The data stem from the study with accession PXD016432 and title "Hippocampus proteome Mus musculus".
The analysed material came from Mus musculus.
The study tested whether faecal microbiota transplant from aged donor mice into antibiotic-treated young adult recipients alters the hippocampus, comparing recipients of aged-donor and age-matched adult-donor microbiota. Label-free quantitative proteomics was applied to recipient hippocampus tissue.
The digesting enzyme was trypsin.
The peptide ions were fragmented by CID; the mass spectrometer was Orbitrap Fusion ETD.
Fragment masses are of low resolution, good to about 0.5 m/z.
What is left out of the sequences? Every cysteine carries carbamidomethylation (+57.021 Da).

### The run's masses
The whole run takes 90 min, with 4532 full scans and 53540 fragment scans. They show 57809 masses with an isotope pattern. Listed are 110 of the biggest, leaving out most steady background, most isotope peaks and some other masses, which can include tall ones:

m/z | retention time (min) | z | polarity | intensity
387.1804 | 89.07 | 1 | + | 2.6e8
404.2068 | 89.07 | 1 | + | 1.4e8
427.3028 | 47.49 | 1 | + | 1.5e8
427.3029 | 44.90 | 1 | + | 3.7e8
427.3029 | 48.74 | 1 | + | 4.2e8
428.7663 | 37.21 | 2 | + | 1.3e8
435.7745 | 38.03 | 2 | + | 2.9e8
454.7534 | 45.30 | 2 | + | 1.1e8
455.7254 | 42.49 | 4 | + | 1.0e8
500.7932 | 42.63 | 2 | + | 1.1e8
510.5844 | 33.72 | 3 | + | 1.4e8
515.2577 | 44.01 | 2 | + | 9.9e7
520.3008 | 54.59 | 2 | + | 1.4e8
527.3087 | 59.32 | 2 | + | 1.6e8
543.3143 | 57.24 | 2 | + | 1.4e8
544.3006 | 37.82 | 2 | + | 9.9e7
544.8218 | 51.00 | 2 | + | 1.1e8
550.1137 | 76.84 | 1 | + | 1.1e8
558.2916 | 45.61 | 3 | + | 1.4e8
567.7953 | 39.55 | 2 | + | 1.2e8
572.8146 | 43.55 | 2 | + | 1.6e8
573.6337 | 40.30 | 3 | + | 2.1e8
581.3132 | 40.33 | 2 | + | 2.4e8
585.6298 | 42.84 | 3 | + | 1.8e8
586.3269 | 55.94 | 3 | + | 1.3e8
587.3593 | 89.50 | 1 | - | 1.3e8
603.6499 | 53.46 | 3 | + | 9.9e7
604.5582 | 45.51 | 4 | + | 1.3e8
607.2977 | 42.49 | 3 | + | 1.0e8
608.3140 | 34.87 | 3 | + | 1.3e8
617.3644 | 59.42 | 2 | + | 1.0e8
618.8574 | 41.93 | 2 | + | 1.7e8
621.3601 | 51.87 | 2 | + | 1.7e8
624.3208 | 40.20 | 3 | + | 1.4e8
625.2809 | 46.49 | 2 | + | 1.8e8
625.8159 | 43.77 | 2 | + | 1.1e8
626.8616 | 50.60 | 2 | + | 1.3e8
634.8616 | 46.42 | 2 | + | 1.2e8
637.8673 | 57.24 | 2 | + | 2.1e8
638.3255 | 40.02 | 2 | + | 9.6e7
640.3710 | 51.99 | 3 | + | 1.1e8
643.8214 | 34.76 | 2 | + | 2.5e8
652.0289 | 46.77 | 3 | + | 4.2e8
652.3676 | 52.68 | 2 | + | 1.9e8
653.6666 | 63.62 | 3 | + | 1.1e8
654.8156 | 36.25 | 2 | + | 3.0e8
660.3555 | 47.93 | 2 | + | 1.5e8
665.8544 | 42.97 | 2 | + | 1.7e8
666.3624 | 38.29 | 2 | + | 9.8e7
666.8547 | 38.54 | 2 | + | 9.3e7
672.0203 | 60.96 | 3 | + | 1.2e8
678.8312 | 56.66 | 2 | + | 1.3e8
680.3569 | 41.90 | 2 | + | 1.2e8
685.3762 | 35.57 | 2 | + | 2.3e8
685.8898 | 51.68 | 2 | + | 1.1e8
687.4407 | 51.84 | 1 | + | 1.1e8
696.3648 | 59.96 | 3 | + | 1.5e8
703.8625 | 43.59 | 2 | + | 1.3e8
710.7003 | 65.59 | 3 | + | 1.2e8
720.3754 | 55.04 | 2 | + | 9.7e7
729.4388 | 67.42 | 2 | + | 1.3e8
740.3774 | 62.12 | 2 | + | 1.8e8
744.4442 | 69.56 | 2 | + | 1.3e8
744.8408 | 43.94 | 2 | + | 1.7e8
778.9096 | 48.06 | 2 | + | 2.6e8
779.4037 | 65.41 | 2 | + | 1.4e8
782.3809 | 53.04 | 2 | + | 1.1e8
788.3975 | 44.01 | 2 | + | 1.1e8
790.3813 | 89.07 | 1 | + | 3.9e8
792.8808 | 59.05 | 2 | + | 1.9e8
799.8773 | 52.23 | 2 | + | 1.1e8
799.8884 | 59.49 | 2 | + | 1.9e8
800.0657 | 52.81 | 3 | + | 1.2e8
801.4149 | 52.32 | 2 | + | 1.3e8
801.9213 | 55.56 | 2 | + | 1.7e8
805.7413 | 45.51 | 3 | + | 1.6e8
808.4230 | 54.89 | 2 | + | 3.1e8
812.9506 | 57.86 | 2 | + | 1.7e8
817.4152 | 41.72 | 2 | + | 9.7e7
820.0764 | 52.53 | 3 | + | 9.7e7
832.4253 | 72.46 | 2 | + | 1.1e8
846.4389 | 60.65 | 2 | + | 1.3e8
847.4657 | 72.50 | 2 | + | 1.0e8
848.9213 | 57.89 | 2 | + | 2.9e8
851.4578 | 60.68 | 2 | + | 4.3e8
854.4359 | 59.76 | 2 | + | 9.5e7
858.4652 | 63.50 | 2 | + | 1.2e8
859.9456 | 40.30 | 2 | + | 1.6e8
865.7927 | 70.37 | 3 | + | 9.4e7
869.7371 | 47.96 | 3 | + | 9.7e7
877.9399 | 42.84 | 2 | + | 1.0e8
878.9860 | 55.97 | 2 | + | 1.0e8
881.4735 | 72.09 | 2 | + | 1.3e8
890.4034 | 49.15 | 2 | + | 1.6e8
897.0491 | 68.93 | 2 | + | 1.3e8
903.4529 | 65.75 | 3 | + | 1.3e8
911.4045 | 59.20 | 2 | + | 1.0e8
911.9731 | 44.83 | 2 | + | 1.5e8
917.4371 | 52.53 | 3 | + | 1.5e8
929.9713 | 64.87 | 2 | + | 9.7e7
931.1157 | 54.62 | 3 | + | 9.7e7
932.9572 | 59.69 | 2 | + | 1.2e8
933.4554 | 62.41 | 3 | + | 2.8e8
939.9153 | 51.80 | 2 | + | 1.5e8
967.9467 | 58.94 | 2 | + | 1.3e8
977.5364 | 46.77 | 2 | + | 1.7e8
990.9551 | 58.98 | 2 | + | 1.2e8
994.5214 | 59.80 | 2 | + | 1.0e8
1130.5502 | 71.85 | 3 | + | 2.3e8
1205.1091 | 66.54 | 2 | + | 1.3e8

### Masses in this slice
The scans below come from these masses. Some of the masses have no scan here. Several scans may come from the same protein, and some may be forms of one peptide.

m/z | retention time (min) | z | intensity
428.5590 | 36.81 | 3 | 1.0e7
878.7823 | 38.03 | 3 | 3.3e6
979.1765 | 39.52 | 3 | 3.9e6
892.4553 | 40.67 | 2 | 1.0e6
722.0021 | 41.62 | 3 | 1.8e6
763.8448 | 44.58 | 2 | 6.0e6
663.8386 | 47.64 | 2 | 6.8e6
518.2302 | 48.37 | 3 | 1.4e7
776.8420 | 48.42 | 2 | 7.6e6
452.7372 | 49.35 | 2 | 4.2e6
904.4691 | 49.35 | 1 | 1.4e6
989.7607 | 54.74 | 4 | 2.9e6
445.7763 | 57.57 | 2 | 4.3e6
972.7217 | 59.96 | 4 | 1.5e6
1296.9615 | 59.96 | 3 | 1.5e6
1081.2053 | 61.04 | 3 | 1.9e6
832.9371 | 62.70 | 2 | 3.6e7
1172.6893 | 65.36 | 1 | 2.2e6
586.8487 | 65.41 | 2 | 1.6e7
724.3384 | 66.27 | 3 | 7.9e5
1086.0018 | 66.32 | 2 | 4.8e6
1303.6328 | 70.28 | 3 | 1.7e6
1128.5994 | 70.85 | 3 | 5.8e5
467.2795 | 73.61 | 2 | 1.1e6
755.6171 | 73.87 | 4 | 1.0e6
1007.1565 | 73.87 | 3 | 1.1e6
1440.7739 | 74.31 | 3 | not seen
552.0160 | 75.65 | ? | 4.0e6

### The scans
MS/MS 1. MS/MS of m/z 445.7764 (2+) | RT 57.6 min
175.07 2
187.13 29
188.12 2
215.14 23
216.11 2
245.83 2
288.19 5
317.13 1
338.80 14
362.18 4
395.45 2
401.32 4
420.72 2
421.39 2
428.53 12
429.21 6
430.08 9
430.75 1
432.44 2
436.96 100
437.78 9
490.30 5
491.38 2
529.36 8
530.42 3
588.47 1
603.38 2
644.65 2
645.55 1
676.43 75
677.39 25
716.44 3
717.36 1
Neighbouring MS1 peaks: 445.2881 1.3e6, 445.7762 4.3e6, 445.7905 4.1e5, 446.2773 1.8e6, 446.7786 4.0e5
Best match: TLFQLLR (confidence 0.99)
Source protein: NADH dehydrogenase [ubiquinone] 1 beta subcomplex subunit 1 (Ndufb1, P0DN34)
Peak labels: 436.96 -> parent-H2O++; 676.43 -> y5+; 187.13 -> a2+; 677.39 -> y5+ isotope; 215.14 -> b2+; 338.80 -> y5++; 529.36 -> y4+; 288.19 -> y2+; 490.30 -> b4+; 401.32 -> y3+; 362.18 -> b3+; 716.44 -> b6+; 530.42 -> y4+ isotope; 175.07 -> y1+; 603.38 -> b5+; 717.36 -> b6+ isotope

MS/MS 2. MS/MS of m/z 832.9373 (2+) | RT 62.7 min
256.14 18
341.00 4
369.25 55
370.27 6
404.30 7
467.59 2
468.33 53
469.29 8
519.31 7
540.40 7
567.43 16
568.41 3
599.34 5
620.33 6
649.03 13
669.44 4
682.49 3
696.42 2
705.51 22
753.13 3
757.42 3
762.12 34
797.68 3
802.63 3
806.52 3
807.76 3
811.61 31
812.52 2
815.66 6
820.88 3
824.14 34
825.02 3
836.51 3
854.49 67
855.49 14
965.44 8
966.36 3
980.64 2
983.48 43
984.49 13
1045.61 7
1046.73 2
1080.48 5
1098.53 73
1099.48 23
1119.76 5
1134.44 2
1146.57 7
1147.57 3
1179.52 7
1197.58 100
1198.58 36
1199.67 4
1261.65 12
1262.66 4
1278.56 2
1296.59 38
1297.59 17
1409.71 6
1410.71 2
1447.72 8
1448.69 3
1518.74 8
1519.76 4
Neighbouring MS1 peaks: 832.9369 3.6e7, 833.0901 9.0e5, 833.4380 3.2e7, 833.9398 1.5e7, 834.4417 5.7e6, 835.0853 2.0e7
Best match: [Carbamyl]-VLLVVDEPHTDWAK (confidence 0.90)
Source protein: Synapsin-2 (Syn2, Q64332)
Peak labels: 1197.58 -> y10+; 1098.53 -> y9+; 854.49 -> y7+; 369.25 -> b3+; 468.33 -> b4+; 983.48 -> y8+; 1296.59 -> y11+; 1198.58 -> y10+ isotope; 824.14 -> parent-H2O++; 762.12 -> y13++; 811.61 -> b7+; 1099.48 -> y9+ isotope; 705.51 -> y12++; 256.14 -> b2+; 1297.59 -> y11+ isotope; 567.43 -> b5+; 855.49 -> y7+ isotope; 984.49 -> y8+ isotope; 649.03 -> y11++; 1261.65 -> b11+; 1447.72 -> b12+; 469.29 -> b4+ isotope; 1518.74 -> b13+; 965.44 -> y8-H2O+; 1146.57 -> b10+; 404.30 -> y3+; 1179.52 -> y10-H2O+; 1045.61 -> b9+; 519.31 -> y4+; 620.33 -> y5+; 1409.71 -> y12+; 370.27 -> b3+ isotope; 599.34 -> y10++; 1080.48 -> y9-H2O+; 1262.66 -> b11+ isotope; 1519.76 -> b13+ isotope; 1448.69 -> b12+ isotope; 568.41 -> b5+ isotope; 1147.57 -> b10+ isotope; 757.42 -> y6+; 836.51 -> y7-H2O+; 682.49 -> b6+; 1410.71 -> y12+ isotope; 1046.73 -> b9+ isotope; 812.52 -> b7+ isotope; 1278.56 -> y11-H2O+

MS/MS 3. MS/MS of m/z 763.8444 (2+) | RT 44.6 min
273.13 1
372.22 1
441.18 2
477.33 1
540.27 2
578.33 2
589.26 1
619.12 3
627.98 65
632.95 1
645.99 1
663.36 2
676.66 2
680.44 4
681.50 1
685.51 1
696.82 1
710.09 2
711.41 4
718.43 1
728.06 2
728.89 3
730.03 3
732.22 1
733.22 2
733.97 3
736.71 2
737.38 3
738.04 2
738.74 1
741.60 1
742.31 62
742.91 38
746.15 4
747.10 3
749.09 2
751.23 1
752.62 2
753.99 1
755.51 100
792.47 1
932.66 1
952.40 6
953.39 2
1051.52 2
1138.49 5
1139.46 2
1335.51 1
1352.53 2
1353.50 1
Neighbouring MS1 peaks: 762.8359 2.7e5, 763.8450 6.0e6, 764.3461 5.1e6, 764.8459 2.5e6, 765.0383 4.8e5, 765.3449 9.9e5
Best match: [Carbamyl]-GGDVSVCEWYRR (confidence 0.85) or something unlisted (confidence 0.15)
Source protein: Cytochrome c oxidase subunit 6B1 (Cox6b1, P56391)
Peak labels: 627.98 -> y9++; 952.40 -> y6-NH3+; 1138.49 -> y8-NH3+; 680.44 -> y4+; 953.39 -> y6-NH3+ isotope; 1051.52 -> y7-NH3+; 578.33 -> y8++; 1139.46 -> y8-NH3+ isotope; 681.50 -> y4+ isotope

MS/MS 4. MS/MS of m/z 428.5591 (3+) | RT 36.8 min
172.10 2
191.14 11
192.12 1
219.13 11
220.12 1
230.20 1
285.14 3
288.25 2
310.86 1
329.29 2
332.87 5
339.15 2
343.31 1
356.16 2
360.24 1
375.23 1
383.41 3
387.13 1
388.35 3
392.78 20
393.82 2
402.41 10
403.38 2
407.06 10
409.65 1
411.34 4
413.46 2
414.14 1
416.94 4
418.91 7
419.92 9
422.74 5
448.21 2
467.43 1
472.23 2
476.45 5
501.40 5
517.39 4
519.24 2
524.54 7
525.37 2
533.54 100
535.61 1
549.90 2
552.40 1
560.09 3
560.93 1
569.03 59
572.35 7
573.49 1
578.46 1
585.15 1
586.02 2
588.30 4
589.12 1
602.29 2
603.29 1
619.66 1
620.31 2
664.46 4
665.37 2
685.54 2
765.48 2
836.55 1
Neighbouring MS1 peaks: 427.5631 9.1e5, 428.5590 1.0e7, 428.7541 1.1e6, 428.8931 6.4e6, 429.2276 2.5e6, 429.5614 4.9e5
Best match: M[Oxidation]AILYNSSLQK (confidence 0.20) or AFTKATVM[Oxidation]GNAR isolated at M+1 (confidence 0.20) or something unlisted (confidence 0.60)
Source protein: Olfactory receptor (Or51g1, Q8VH17), if the peptide is right
Peak labels (top candidate): 533.54 -> y9++; 569.03 -> y10++; 191.14 -> a2+; 219.13 -> b2+; 419.92 -> y7++; 422.74 -> parent-H2O+++; 388.35 -> y3+

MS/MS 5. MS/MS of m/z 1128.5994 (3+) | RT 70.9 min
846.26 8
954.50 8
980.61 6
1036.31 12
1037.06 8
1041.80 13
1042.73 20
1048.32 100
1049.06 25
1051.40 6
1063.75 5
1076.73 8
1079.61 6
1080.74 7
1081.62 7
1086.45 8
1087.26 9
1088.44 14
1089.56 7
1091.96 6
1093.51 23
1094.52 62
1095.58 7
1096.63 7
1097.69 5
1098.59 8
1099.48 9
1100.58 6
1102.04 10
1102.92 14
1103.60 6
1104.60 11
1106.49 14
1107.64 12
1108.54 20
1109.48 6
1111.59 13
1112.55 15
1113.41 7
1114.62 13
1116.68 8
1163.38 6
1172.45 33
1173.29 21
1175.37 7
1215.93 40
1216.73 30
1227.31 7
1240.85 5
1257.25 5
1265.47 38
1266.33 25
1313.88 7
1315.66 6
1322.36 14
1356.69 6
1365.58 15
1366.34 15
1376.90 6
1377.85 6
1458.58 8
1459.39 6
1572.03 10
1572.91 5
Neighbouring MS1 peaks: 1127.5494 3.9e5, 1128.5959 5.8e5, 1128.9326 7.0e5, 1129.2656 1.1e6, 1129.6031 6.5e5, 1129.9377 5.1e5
Best match: IEPEWSIVSGNTPIAVWGTHLDLIQNPQIR (confidence 0.90)
Source protein: Plexin-A4 (Plxna4, Q80UG2)
Peak labels: 1048.32 -> y28+++; 1215.93 -> y22++; 1265.47 -> y23++; 1172.45 -> y21++; 1365.58 -> y25++; 1088.44 -> b20++; 1036.31 -> y18++; 1458.58 -> y26++; 1098.59 -> b10+; 954.50 -> b8+; 1096.63 -> y9+; 1097.69 -> y9+ isotope

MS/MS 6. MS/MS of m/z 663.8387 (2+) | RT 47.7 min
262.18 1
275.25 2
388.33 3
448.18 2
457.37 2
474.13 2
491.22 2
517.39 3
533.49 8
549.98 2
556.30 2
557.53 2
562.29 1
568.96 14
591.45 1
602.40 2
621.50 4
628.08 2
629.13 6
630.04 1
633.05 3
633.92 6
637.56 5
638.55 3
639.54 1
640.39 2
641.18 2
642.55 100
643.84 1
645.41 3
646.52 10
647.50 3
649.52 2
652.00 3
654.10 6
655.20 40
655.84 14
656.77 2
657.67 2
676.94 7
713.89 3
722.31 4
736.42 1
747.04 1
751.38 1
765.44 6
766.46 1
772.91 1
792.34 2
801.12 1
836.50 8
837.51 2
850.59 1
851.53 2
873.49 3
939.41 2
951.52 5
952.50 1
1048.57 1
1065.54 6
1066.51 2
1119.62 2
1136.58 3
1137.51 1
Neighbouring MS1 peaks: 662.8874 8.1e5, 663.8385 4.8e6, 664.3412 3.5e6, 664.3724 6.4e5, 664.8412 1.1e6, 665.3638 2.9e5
Best match: [Carbamyl]-M[Oxidation]AILYNSSLQK (confidence 0.90)
Source protein: Olfactory receptor (Or51g1, Q8VH17)
Peak labels: 655.20 -> parent-H2O++; 568.96 -> y10++; 533.49 -> y9++; 765.44 -> b6+; 1065.54 -> y9+; 1136.58 -> y10+; 388.33 -> y3+; 457.37 -> y4-H2O+; 1066.51 -> y9+ isotope; 766.46 -> b6+ isotope; 1137.51 -> y10+ isotope

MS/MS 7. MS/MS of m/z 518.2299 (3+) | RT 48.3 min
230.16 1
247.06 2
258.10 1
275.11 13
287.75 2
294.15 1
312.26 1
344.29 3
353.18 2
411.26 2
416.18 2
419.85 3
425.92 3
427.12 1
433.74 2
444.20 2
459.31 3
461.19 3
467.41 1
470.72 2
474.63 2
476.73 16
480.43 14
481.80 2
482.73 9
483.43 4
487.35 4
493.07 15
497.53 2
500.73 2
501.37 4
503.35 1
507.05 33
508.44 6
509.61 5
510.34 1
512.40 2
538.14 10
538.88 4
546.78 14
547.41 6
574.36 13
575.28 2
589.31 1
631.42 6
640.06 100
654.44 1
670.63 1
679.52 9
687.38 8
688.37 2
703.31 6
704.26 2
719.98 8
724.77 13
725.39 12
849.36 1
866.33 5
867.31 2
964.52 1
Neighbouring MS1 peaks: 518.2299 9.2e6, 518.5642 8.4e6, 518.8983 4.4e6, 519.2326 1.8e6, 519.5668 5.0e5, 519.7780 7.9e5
Best match: NCWQNYLDFHR (confidence 0.99)
Source protein: Cytochrome c oxidase subunit 6B1 (Cox6b1, P56391)
Peak labels: 640.06 -> y9++; 480.43 -> y10+++; 546.78 -> y8++; 574.36 -> y4+; 275.11 -> b2+; 482.73 -> y7++; 719.98 -> y10++; 687.38 -> y5+; 703.31 -> b5+; 866.33 -> b6+; 459.31 -> y3+; 461.19 -> b3+; 344.29 -> y5++; 425.92 -> y6++; 688.37 -> y5+ isotope; 575.28 -> y4+ isotope; 433.74 -> b6++; 704.26 -> b5+ isotope; 867.31 -> b6+ isotope; 964.52 -> y7+

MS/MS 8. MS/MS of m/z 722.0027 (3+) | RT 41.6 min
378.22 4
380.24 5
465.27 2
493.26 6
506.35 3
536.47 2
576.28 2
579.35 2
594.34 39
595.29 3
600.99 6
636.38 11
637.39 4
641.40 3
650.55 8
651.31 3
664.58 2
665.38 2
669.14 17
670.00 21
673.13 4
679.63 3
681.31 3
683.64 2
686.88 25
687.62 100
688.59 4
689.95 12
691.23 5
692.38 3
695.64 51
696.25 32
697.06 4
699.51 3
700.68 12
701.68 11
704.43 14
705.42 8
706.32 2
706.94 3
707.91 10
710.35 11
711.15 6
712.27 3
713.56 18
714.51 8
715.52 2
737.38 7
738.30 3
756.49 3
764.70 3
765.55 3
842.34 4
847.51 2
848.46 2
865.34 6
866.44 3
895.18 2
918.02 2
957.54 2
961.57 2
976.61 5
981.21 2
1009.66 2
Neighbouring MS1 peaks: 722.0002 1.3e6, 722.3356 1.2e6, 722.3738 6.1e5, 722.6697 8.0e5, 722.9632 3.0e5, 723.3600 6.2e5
Best match: [Carbamyl]-KHGCAFLVDEVQTGGGCTGK (confidence 0.25) or something unlisted (confidence 0.75)
Source protein: 4-aminobutyrate aminotransferase, mitochondrial (Abat, P61922), if the peptide is right
Peak labels: 636.38 -> y7+; 737.38 -> y8+; 865.34 -> y9+; 637.39 -> y7+ isotope; 866.44 -> y9+ isotope; 738.30 -> y8+ isotope; 465.27 -> y4+

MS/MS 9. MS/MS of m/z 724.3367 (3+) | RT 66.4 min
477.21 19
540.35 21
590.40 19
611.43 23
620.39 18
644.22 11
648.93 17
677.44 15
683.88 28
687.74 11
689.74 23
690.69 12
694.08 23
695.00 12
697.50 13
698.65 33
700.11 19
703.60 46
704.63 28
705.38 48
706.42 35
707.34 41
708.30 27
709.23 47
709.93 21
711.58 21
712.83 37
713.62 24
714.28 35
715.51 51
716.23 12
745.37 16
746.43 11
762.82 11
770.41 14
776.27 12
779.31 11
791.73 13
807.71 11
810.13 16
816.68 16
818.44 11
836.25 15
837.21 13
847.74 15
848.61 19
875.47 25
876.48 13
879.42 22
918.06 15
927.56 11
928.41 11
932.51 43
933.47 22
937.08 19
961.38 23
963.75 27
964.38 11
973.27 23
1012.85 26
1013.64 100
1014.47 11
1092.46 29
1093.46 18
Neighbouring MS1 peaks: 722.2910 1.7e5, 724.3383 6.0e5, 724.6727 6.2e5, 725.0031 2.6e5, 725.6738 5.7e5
Best match: LWVDACSEMFGGLDICAVK (confidence 0.99)
Source protein: Synapsin-2 (Syn2, Q64332)
Peak labels: 705.38 -> y6+; 932.51 -> y9+; 714.28 -> y13++; 1092.46 -> b9+; 875.47 -> y8+; 961.38 -> b8+; 933.47 -> y9+ isotope; 540.35 -> y10++; 590.40 -> y5+; 477.21 -> y4+; 620.39 -> b10++; 1093.46 -> b9+ isotope; 648.93 -> b11++; 745.37 -> b6+; 677.44 -> b12++; 876.48 -> y8+ isotope; 818.44 -> y7+

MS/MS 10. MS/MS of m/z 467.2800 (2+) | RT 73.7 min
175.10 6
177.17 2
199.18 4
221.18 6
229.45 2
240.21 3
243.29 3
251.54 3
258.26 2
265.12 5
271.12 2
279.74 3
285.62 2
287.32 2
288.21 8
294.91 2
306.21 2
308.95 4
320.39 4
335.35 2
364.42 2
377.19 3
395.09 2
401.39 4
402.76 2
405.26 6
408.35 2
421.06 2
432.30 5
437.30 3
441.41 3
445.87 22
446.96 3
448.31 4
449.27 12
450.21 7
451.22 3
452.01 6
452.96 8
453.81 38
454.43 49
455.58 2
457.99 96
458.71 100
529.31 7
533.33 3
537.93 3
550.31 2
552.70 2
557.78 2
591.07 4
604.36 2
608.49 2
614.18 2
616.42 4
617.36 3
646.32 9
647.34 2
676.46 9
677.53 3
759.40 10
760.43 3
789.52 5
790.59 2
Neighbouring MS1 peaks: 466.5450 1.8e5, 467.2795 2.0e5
Compared with scan 1, this peptide measures about 43.01 Da heavier. The peaks in common include scan 1's y1+, y2+, y3+, y4+ and y5+. Shifted by that mass: that scan's b2+ to 258.26, b3+ to 405.26, b4+ to 533.33, b5+ to 646.32, b6+ to 759.40.
Best match: [Carbamyl]-TLFQLLR (confidence 0.90)
Source protein: NADH dehydrogenase [ubiquinone] 1 beta subcomplex subunit 1 (Ndufb1, P0DN34)
Peak labels: 458.71 -> parent-H2O++; 759.40 -> b6+; 676.46 -> y5+; 646.32 -> b5+; 288.21 -> y2+; 529.31 -> y4+; 175.10 -> y1+; 405.26 -> b3+; 789.52 -> y6+; 401.39 -> y3+; 240.21 -> b2-H2O+; 533.33 -> b4+; 760.43 -> b6+ isotope; 677.53 -> y5+ isotope; 377.19 -> a3+; 258.26 -> b2+; 647.34 -> b5+ isotope; 790.59 -> y6+ isotope

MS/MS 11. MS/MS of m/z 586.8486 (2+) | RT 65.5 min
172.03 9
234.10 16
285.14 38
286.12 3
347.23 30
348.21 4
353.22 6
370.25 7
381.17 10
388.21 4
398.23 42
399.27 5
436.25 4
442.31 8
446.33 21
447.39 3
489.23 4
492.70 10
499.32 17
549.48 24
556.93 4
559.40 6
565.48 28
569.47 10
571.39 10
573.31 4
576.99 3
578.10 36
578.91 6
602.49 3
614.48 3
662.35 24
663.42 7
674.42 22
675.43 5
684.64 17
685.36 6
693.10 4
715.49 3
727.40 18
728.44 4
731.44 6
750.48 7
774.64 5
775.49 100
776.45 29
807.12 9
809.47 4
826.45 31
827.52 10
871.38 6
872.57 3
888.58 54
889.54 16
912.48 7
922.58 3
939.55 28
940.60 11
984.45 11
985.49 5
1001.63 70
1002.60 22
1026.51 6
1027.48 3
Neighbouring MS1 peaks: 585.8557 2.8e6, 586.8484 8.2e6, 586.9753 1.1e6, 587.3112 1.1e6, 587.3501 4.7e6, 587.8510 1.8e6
Best match: [Carbamyl]-QLITDLVISK (confidence 0.90)
Source protein: Synapsin-2 (Syn2, Q64332)
Peak labels: 775.49 -> y7+; 1001.63 -> y9+; 888.58 -> y8+; 398.23 -> b3+; 285.14 -> b2+; 578.10 -> parent-H2O++; 826.45 -> b7+; 347.23 -> y3+; 776.45 -> y7+ isotope; 939.55 -> b8+; 674.42 -> y6+; 1002.60 -> y9+ isotope; 446.33 -> y4+; 727.40 -> b6+; 499.32 -> b4+; 234.10 -> y2+; 889.54 -> y8+ isotope; 940.60 -> b8+ isotope; 381.17 -> b3-NH3+; 827.52 -> b7+ isotope; 172.03 -> b1+; 370.25 -> a3+; 1026.51 -> b9+; 559.40 -> y5+; 399.27 -> b3+ isotope; 675.43 -> y6+ isotope; 728.44 -> b6+ isotope; 809.47 -> b7-NH3+; 388.21 -> y7++; 447.39 -> y4+ isotope; 922.58 -> b8-NH3+; 1027.48 -> b9+ isotope

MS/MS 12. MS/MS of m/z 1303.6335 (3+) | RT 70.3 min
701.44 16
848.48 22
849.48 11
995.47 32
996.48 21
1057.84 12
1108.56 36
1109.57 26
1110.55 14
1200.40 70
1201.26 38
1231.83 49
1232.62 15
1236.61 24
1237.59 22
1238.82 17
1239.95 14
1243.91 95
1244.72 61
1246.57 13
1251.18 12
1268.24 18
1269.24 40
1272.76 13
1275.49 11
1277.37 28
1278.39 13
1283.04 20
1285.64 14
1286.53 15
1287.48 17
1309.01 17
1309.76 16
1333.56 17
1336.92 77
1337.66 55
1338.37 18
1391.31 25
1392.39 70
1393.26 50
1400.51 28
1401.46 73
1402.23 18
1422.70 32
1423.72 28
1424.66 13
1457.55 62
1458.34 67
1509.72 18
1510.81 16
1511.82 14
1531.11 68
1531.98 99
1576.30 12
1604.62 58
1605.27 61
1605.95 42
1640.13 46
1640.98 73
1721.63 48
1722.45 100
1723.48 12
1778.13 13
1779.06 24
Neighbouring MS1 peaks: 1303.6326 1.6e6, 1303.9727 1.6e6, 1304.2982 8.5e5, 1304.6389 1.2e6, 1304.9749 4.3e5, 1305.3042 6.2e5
Best match: TDHLYAFFIQWSPEIYAEDSGEYTREPGFIVVK isolated at M+1 (confidence 0.35) or TDHLYAFFIQ[Deamidated]WSPEIYAEDSGEYTREPGFIVVK (confidence 0.05) or something unlisted (confidence 0.60)
Source protein: Oxidation resistance protein 1 (Oxr1, Q4KMM3), if the peptide is right
Peak labels (top candidate): 1243.91 -> y22++; 1336.92 -> y23++; 1200.40 -> y21++; 1531.11 -> y26++; 1457.55 -> y25++; 1604.62 -> y27++; 1721.63 -> y29++; 1640.13 -> y28++; 1108.56 -> b9+; 1422.70 -> b11+; 995.47 -> b8+; 1423.72 -> b11+ isotope; 1400.51 -> y24++; 1109.57 -> b9+ isotope; 1236.61 -> b10+; 1237.59 -> b10+ isotope; 848.48 -> b7+; 996.48 -> b8+ isotope; 1509.72 -> b12+; 701.44 -> b6+; 1778.13 -> y30++; 849.48 -> b7+ isotope

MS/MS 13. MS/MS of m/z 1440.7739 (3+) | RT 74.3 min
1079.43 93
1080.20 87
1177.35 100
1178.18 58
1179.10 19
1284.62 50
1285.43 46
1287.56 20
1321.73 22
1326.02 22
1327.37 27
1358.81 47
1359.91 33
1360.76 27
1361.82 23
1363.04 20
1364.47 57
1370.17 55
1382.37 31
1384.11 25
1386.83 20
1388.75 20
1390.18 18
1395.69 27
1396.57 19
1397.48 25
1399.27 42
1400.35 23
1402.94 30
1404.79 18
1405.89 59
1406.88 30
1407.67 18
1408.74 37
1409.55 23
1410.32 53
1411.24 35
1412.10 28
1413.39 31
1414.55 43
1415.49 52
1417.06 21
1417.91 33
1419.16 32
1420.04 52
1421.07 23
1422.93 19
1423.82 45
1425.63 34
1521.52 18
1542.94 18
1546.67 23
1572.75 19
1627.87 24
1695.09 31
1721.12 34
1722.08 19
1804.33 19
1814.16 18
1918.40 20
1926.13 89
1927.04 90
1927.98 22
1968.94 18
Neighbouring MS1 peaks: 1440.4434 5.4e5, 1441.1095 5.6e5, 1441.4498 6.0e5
Best match: no peptide assigned

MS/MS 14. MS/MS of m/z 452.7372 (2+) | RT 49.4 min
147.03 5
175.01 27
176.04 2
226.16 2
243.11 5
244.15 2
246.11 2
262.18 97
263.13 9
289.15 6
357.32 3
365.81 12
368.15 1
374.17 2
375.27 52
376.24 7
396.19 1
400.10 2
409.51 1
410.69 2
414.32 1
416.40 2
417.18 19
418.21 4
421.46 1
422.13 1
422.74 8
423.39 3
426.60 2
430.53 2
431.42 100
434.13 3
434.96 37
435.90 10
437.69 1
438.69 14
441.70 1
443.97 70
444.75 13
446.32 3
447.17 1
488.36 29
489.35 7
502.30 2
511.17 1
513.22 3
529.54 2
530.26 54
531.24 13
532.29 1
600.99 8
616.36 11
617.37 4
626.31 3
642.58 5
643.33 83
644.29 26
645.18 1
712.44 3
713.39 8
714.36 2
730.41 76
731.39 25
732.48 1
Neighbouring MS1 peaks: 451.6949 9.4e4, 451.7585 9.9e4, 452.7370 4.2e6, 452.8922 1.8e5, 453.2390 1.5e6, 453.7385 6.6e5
Best match: [Carbamyl]-MNQLLSR (confidence 0.90)
Source protein: Synapsin-2 (Syn2, Q64332)
Peak labels: 262.18 -> y2+; 643.33 -> b5+; 730.41 -> y6+; 443.97 -> parent-H2O++; 530.26 -> b4+; 375.27 -> y3+; 488.36 -> y4+; 175.01 -> b1+ or y1+; 644.29 -> b5+ isotope; 731.39 -> y6+ isotope; 417.18 -> b3+; 531.24 -> b4+ isotope; 365.81 -> y6++; 616.36 -> y5+; 713.39 -> b6-NH3+ or y6-NH3+; 489.35 -> y4+ isotope; 376.24 -> y3+ isotope; 289.15 -> b2+; 147.03 -> a1+; 418.21 -> b3+ isotope; 617.37 -> y5+ isotope; 626.31 -> b5-NH3+; 513.22 -> b4-NH3+; 400.10 -> b3-NH3+

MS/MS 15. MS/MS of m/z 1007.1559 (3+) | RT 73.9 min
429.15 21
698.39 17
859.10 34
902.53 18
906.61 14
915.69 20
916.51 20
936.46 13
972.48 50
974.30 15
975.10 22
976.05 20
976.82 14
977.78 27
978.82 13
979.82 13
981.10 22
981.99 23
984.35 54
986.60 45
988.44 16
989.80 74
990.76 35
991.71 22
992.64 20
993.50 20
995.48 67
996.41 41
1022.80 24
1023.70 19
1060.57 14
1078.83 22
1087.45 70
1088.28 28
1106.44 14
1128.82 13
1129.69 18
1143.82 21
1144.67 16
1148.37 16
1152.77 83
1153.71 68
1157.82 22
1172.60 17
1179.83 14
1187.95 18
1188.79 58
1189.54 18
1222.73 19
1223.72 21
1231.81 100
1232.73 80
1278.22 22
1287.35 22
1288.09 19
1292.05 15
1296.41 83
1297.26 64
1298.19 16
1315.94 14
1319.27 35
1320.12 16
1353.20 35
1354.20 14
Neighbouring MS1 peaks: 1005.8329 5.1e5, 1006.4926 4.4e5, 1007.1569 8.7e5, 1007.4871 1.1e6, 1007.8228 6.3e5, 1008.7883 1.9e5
Best match: [Acetyl]-GSELESAMETLINVFHAHSGKEGDKYK (confidence 0.90)
Source protein: Protein S100 (S100a1, Q91V77)
Peak labels: 1231.81 -> y22++; 1296.41 -> y23++; 1152.77 -> y20++; 1087.45 -> y19++; 972.48 -> y17++; 859.10 -> y15++; 1022.80 -> y18++; 429.15 -> b4+; 915.69 -> y16++; 1187.95 -> y21++; 1172.60 -> b11-H2O+; 698.39 -> b7-H2O+; 1148.37 -> y10+; 974.30 -> y26+++; 1292.05 -> b24++; 906.61 -> y16-H2O++ or y8-H2O+; 936.46 -> b17++

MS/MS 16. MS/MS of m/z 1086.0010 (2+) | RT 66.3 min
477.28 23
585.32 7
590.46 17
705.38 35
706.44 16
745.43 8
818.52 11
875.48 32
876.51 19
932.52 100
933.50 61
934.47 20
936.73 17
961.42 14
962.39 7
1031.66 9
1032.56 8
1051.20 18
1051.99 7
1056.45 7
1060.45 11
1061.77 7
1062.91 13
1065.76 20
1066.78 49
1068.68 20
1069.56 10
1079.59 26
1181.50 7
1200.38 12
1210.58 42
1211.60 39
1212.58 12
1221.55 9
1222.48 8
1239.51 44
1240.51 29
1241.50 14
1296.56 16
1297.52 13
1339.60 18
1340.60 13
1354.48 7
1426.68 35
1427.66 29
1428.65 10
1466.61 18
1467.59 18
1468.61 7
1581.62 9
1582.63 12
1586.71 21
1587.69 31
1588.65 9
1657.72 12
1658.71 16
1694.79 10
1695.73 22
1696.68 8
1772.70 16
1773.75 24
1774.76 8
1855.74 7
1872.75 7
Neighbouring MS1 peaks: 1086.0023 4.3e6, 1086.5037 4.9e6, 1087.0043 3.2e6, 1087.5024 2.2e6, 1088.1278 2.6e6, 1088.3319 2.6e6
The same neutral mass as scan 9, in a different charge state and at about the same time. The peaks in common include that scan's b6+, b8+, y4+, y5+, y6+, y7+, y8+ and y9+.
Best match: LWVDACSEMFGGLDICAVK (confidence 0.99)
Source protein: Synapsin-2 (Syn2, Q64332)
Peak labels: 932.52 -> y9+; 933.50 -> y9+ isotope; 1239.51 -> b10+; 1210.58 -> y11+; 1211.60 -> y11+ isotope; 1426.68 -> y13+; 705.38 -> y6+; 875.48 -> y8+; 1240.51 -> b10+ isotope; 1427.66 -> y13+ isotope; 1079.59 -> y10+; 477.28 -> y4+; 1586.71 -> y14+; 876.51 -> y8+ isotope; 1467.59 -> b13+ isotope; 1339.60 -> y12+; 1466.61 -> b13+; 936.73 -> y17++; 590.46 -> y5+; 706.44 -> y6+ isotope; 1296.56 -> b11+; 1772.70 -> y16+; 961.42 -> b8+; 1297.52 -> b11+ isotope; 1340.60 -> y12+ isotope; 1657.72 -> y15+; 818.52 -> y7+; 1694.79 -> b15+; 1221.55 -> b10-H2O+; 1581.62 -> b14+; 745.43 -> b6+; 1222.48 -> b10-H2O+ isotope; 585.32 -> b5+; 962.39 -> b8+ isotope

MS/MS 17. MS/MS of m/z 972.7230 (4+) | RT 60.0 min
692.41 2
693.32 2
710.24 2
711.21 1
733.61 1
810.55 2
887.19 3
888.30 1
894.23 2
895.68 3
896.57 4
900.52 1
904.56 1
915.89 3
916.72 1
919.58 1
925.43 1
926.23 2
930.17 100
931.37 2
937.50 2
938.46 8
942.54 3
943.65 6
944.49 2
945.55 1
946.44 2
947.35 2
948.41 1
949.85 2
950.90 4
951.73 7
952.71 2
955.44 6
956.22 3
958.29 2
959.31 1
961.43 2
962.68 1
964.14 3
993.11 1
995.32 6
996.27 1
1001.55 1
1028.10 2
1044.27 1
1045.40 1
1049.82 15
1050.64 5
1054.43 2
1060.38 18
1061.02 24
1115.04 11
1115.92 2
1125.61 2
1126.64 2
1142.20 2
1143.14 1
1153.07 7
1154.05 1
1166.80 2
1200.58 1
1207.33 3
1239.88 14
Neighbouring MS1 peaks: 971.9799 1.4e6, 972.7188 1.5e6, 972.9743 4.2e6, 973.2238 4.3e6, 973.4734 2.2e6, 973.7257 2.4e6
Best match: ATPYNYPVPVRDDGNMPDVPSHPQDPLGPSLDWLK (confidence 0.90)
Source protein: NADH dehydrogenase [ubiquinone] 1 alpha subcomplex subunit 3 (Ndufa3, Q9CQ91)
Peak labels: 1060.38 -> y29+++; 1049.82 -> y19++; 1115.04 -> y20++; 943.65 -> y17++; 1125.61 -> y10+; 1126.64 -> y10+ isotope

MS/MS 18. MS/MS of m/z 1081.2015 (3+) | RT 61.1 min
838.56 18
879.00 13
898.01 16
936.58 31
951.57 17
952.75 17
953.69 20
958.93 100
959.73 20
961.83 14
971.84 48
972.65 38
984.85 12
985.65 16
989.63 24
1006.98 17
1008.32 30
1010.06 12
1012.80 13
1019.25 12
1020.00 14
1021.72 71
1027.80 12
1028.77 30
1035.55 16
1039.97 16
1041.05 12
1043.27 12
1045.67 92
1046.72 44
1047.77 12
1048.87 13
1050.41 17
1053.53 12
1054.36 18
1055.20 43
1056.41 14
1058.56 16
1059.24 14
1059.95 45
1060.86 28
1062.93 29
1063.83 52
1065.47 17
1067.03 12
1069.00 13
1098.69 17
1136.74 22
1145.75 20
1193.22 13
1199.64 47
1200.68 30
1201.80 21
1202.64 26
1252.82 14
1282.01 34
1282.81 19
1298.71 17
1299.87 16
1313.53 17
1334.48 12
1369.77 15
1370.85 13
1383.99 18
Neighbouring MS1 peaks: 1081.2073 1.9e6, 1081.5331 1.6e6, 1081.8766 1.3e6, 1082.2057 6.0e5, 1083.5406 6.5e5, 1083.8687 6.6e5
Best match: SRQ[Deamidated]ELEQHSVDTASTSDAVTFITYVQSLK (confidence 0.30) or SRQELEQ[Deamidated]HSVDTASTSDAVTFITYVQSLK (confidence 0.25) or SRQELEQHSVDTASTSDAVTFITYVQSLK isolated at M+1 (confidence 0.10) or something unlisted (confidence 0.35)
Source protein: Cytoplasmic dynein 1 heavy chain 1 (Dync1h1, Q9JHU4), if the peptide is right
Peak labels (top candidate): 1021.72 -> b19++; 1199.64 -> y10+; 1200.68 -> y10+ isotope; 1202.64 -> b22++; 838.56 -> y7+; 1298.71 -> y11+; 951.57 -> y8+; 1098.69 -> y9+; 1299.87 -> y11+ isotope; 1369.77 -> y12+

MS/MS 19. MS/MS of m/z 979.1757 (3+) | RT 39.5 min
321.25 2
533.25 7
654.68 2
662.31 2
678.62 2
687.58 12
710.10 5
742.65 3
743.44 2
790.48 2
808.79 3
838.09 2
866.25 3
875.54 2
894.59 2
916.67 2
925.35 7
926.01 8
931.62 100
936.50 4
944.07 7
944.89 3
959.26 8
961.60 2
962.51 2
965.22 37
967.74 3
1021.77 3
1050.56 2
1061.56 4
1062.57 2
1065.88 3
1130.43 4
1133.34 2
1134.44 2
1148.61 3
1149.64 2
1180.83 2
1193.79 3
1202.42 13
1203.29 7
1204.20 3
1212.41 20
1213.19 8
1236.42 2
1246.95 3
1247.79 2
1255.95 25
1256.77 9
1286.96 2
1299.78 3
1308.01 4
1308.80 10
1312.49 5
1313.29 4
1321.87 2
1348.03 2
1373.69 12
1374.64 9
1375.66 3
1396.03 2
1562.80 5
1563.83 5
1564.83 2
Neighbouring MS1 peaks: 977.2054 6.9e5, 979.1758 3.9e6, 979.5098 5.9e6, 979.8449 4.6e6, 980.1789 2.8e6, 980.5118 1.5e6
Best match: [Carbamyl]-TPALSPQRPLTTQQPQSGTLKEPDSSK (confidence 0.85) or something unlisted (confidence 0.15)
Source protein: Synapsin-2 (Syn2, Q64332)
Peak labels: 931.62 -> y26+++; 1255.95 -> y23++; 1212.41 -> y22++; 1202.42 -> b22++; 687.58 -> y13++; 1373.69 -> y13+; 1374.64 -> y13+ isotope; 533.25 -> y5+; 1563.83 -> b14+ isotope; 1562.80 -> b14+; 1312.49 -> y24++; 1061.56 -> y10+; 1148.61 -> y11+; 1021.77 -> y19++; 1348.03 -> y25++; 662.31 -> y6+; 790.48 -> y7+; 1062.57 -> y10+ isotope; 1149.64 -> y11+ isotope; 321.25 -> y3+

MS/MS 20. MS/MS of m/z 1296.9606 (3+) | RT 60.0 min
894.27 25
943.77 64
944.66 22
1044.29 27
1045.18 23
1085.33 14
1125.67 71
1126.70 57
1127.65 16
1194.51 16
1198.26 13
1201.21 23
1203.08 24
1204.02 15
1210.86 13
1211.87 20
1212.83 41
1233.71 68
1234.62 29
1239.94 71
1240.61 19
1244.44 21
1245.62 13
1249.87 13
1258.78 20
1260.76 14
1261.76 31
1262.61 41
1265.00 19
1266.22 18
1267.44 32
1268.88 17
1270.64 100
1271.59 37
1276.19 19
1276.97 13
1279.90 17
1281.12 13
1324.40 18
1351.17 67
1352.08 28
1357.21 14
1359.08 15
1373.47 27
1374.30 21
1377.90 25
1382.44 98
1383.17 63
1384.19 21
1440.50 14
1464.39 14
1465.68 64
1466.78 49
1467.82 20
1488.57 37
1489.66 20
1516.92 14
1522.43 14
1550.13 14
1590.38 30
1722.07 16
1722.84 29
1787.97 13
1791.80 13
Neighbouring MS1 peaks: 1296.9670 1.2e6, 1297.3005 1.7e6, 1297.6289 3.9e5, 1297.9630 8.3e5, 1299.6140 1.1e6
Best match: ATPYNYPVPVRDDGNMPDVPSHPQ[Deamidated]DPLGPSLDWLK (confidence 0.50) or ATPYNYPVPVRDDGN[Deamidated]MPDVPSHPQDPLGPSLDWLK (confidence 0.20) or something unlisted (confidence 0.30)
Source protein: NADH dehydrogenase [ubiquinone] 1 alpha subcomplex subunit 3 (Ndufa3, Q9CQ91), if the peptide is right
Peak labels (top candidate): 1382.44 -> b25++; 1239.94 -> y33+++; 1125.67 -> y10+; 943.77 -> y17++; 1126.70 -> y10+ isotope; 1488.57 -> b13+; 1590.38 -> y29++; 1373.47 -> b12+ or b25-H2O++; 1203.08 -> b22-H2O++; 1201.21 -> y22++; 1489.66 -> b13+ isotope; 1211.87 -> b22++; 1258.78 -> y23++ or b11+; 1240.61 -> y11+; 1260.76 -> b23++; 1787.97 -> y16+; 1210.86 -> b33+++

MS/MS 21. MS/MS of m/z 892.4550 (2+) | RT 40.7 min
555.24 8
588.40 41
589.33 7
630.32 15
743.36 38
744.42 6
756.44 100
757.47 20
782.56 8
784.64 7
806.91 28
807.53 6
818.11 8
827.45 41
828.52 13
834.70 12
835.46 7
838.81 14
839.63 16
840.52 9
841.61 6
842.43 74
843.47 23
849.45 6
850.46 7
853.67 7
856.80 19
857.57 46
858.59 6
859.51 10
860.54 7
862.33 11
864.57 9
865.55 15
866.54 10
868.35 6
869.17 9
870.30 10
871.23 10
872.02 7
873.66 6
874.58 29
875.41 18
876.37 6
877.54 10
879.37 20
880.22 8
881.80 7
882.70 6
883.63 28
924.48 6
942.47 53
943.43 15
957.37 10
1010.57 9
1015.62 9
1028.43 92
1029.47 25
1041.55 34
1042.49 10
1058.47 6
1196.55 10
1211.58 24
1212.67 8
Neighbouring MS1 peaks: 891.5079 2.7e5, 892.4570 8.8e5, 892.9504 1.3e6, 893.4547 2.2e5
Best match: [Carbamyl]-QTAASAGLVDAPAPSAASR (confidence 0.40) or something unlisted (confidence 0.60)
Source protein: Synapsin-2 (Syn2, Q64332), if the peptide is right
Peak labels: 756.44 -> y8+; 1028.43 -> b11+; 842.43 -> b9+; 942.47 -> y10+; 588.40 -> y6+; 827.45 -> y9+; 743.36 -> b8+; 1041.55 -> y11+; 883.63 -> parent-H2O++; 806.91 -> y18++; 1029.47 -> b11+ isotope; 1211.58 -> y13+; 843.47 -> b9+ isotope; 757.47 -> y8+ isotope; 630.32 -> b7+; 943.43 -> y10+ isotope; 828.52 -> y9+ isotope; 1042.49 -> y11+ isotope; 1196.55 -> b13+; 957.37 -> b10+; 1010.57 -> b11-H2O+; 555.24 -> b6-H2O+; 1212.67 -> y13+ isotope; 589.33 -> y6+ isotope; 744.42 -> b8+ isotope; 924.48 -> y10-H2O+

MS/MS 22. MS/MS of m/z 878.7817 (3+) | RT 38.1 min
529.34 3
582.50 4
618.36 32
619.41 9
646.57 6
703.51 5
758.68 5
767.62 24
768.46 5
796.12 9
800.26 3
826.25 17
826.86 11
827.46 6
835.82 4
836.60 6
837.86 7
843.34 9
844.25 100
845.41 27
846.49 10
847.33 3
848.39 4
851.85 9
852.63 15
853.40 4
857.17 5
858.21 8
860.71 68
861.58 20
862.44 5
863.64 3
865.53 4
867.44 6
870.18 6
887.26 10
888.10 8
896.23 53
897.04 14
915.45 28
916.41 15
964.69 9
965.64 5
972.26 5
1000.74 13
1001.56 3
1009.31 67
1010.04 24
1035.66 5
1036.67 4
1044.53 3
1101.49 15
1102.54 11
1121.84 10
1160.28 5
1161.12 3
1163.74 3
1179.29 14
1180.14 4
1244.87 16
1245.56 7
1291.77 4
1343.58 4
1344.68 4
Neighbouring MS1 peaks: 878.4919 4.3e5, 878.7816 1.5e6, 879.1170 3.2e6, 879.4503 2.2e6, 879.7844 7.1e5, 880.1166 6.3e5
Best match: VLRPQVTAVAQQNQGEAPEPQDMK (confidence 0.99)
Source protein: Cytoplasmic dynein 1 heavy chain 1 (Dync1h1, Q9JHU4)
Peak labels: 844.25 -> y7+; 860.71 -> b16++; 1009.31 -> b19++; 896.23 -> b17++; 618.36 -> y5+; 915.45 -> y8+; 845.41 -> y7+ isotope; 767.62 -> b14++; 1244.87 -> b23++; 1101.49 -> y10+; 916.41 -> y8+ isotope; 1179.29 -> b22++; 826.86 -> y15-H2O++; 1102.54 -> y10+ isotope; 1121.84 -> b21++; 887.26 -> b17-H2O++; 796.12 -> b15++; 619.41 -> y5+ isotope; 964.69 -> b9+; 646.57 -> b12++; 1035.66 -> b10+; 703.51 -> b13++; 965.64 -> b9+ isotope; 865.53 -> b8+; 582.50 -> b11++; 1291.77 -> b12+; 1343.58 -> y12+; 1036.67 -> b10+ isotope; 835.82 -> y15++; 1344.68 -> y12+ isotope; 1163.74 -> b11+; 1044.53 -> y9+

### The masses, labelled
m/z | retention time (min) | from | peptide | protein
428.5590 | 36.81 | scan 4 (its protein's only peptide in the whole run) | M[Oxidation]AILYNSSLQK (only a guess) | Or51g1, if the peptide is right (rests on one peptide)
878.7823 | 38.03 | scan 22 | VLRPQVTAVAQQNQGEAPEPQDMK | Dync1h1
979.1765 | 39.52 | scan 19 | [Carbamyl]-TPALSPQRPLTTQQPQSGTLKEPDSSK | Syn2
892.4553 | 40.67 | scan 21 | [Carbamyl]-QTAASAGLVDAPAPSAASR (only a guess) | Syn2, if the peptide is right
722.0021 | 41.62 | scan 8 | [Carbamyl]-KHGCAFLVDEVQTGGGCTGK (only a guess) | Abat, if the peptide is right
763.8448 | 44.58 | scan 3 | [Carbamyl]-GGDVSVCEWYRR | Cox6b1
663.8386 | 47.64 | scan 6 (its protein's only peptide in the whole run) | [Carbamyl]-M[Oxidation]AILYNSSLQK | Or51g1 (rests on one peptide)
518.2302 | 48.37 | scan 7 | NCWQNYLDFHR | Cox6b1
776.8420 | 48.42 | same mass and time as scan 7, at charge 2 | NCWQNYLDFHR | Cox6b1
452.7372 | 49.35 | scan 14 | [Carbamyl]-MNQLLSR | Syn2
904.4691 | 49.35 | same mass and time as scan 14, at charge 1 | [Carbamyl]-MNQLLSR | Syn2
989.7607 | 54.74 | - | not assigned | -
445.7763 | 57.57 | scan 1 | TLFQLLR | Ndufb1
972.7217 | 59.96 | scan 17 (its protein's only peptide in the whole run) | ATPYNYPVPVRDDGNMPDVPSHPQDPLGPSLDWLK | Ndufa3 (rests on one peptide)
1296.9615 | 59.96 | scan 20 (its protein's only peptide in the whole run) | ATPYNYPVPVRDDGNMPDVPSHPQ[Deamidated]DPLGPSLDWLK (uncertain) | Ndufa3, if the peptide is right (rests on one peptide)
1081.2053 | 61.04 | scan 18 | SRQ[Deamidated]ELEQHSVDTASTSDAVTFITYVQSLK (only a guess) | Dync1h1, if the peptide is right
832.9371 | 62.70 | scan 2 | [Carbamyl]-VLLVVDEPHTDWAK | Syn2
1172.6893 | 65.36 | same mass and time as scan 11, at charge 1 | [Carbamyl]-QLITDLVISK | Syn2
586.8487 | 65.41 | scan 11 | [Carbamyl]-QLITDLVISK | Syn2
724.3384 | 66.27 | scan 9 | LWVDACSEMFGGLDICAVK | Syn2
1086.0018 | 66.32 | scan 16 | LWVDACSEMFGGLDICAVK | Syn2
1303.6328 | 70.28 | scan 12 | TDHLYAFFIQWSPEIYAEDSGEYTREPGFIVVK isolated at M+1 (only a guess) | Oxr1, if the peptide is right
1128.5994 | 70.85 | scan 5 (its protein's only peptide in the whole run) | IEPEWSIVSGNTPIAVWGTHLDLIQNPQIR | Plxna4 (rests on one peptide)
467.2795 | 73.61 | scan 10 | [Carbamyl]-TLFQLLR | Ndufb1
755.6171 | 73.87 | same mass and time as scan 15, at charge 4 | [Acetyl]-GSELESAMETLINVFHAHSGKEGDKYK | S100a1
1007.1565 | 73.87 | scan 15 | [Acetyl]-GSELESAMETLINVFHAHSGKEGDKYK | S100a1
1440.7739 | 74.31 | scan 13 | not assigned | -
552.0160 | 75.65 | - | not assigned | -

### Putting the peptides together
- Scans 2, 9, 11, 14, 16 and 19: 5 peptides of Synapsin-2 (Syn2, Q64332). These scans cover residues 116-129, 356-374 and 405-448 of its 586 residues. Scan 21 may belong here too.
- Scans 3 and 7: 2 peptides of Cytochrome c oxidase subunit 6B1 (Cox6b1, P56391). These scans cover residues 29-39 and 48-59 of its 86 residues.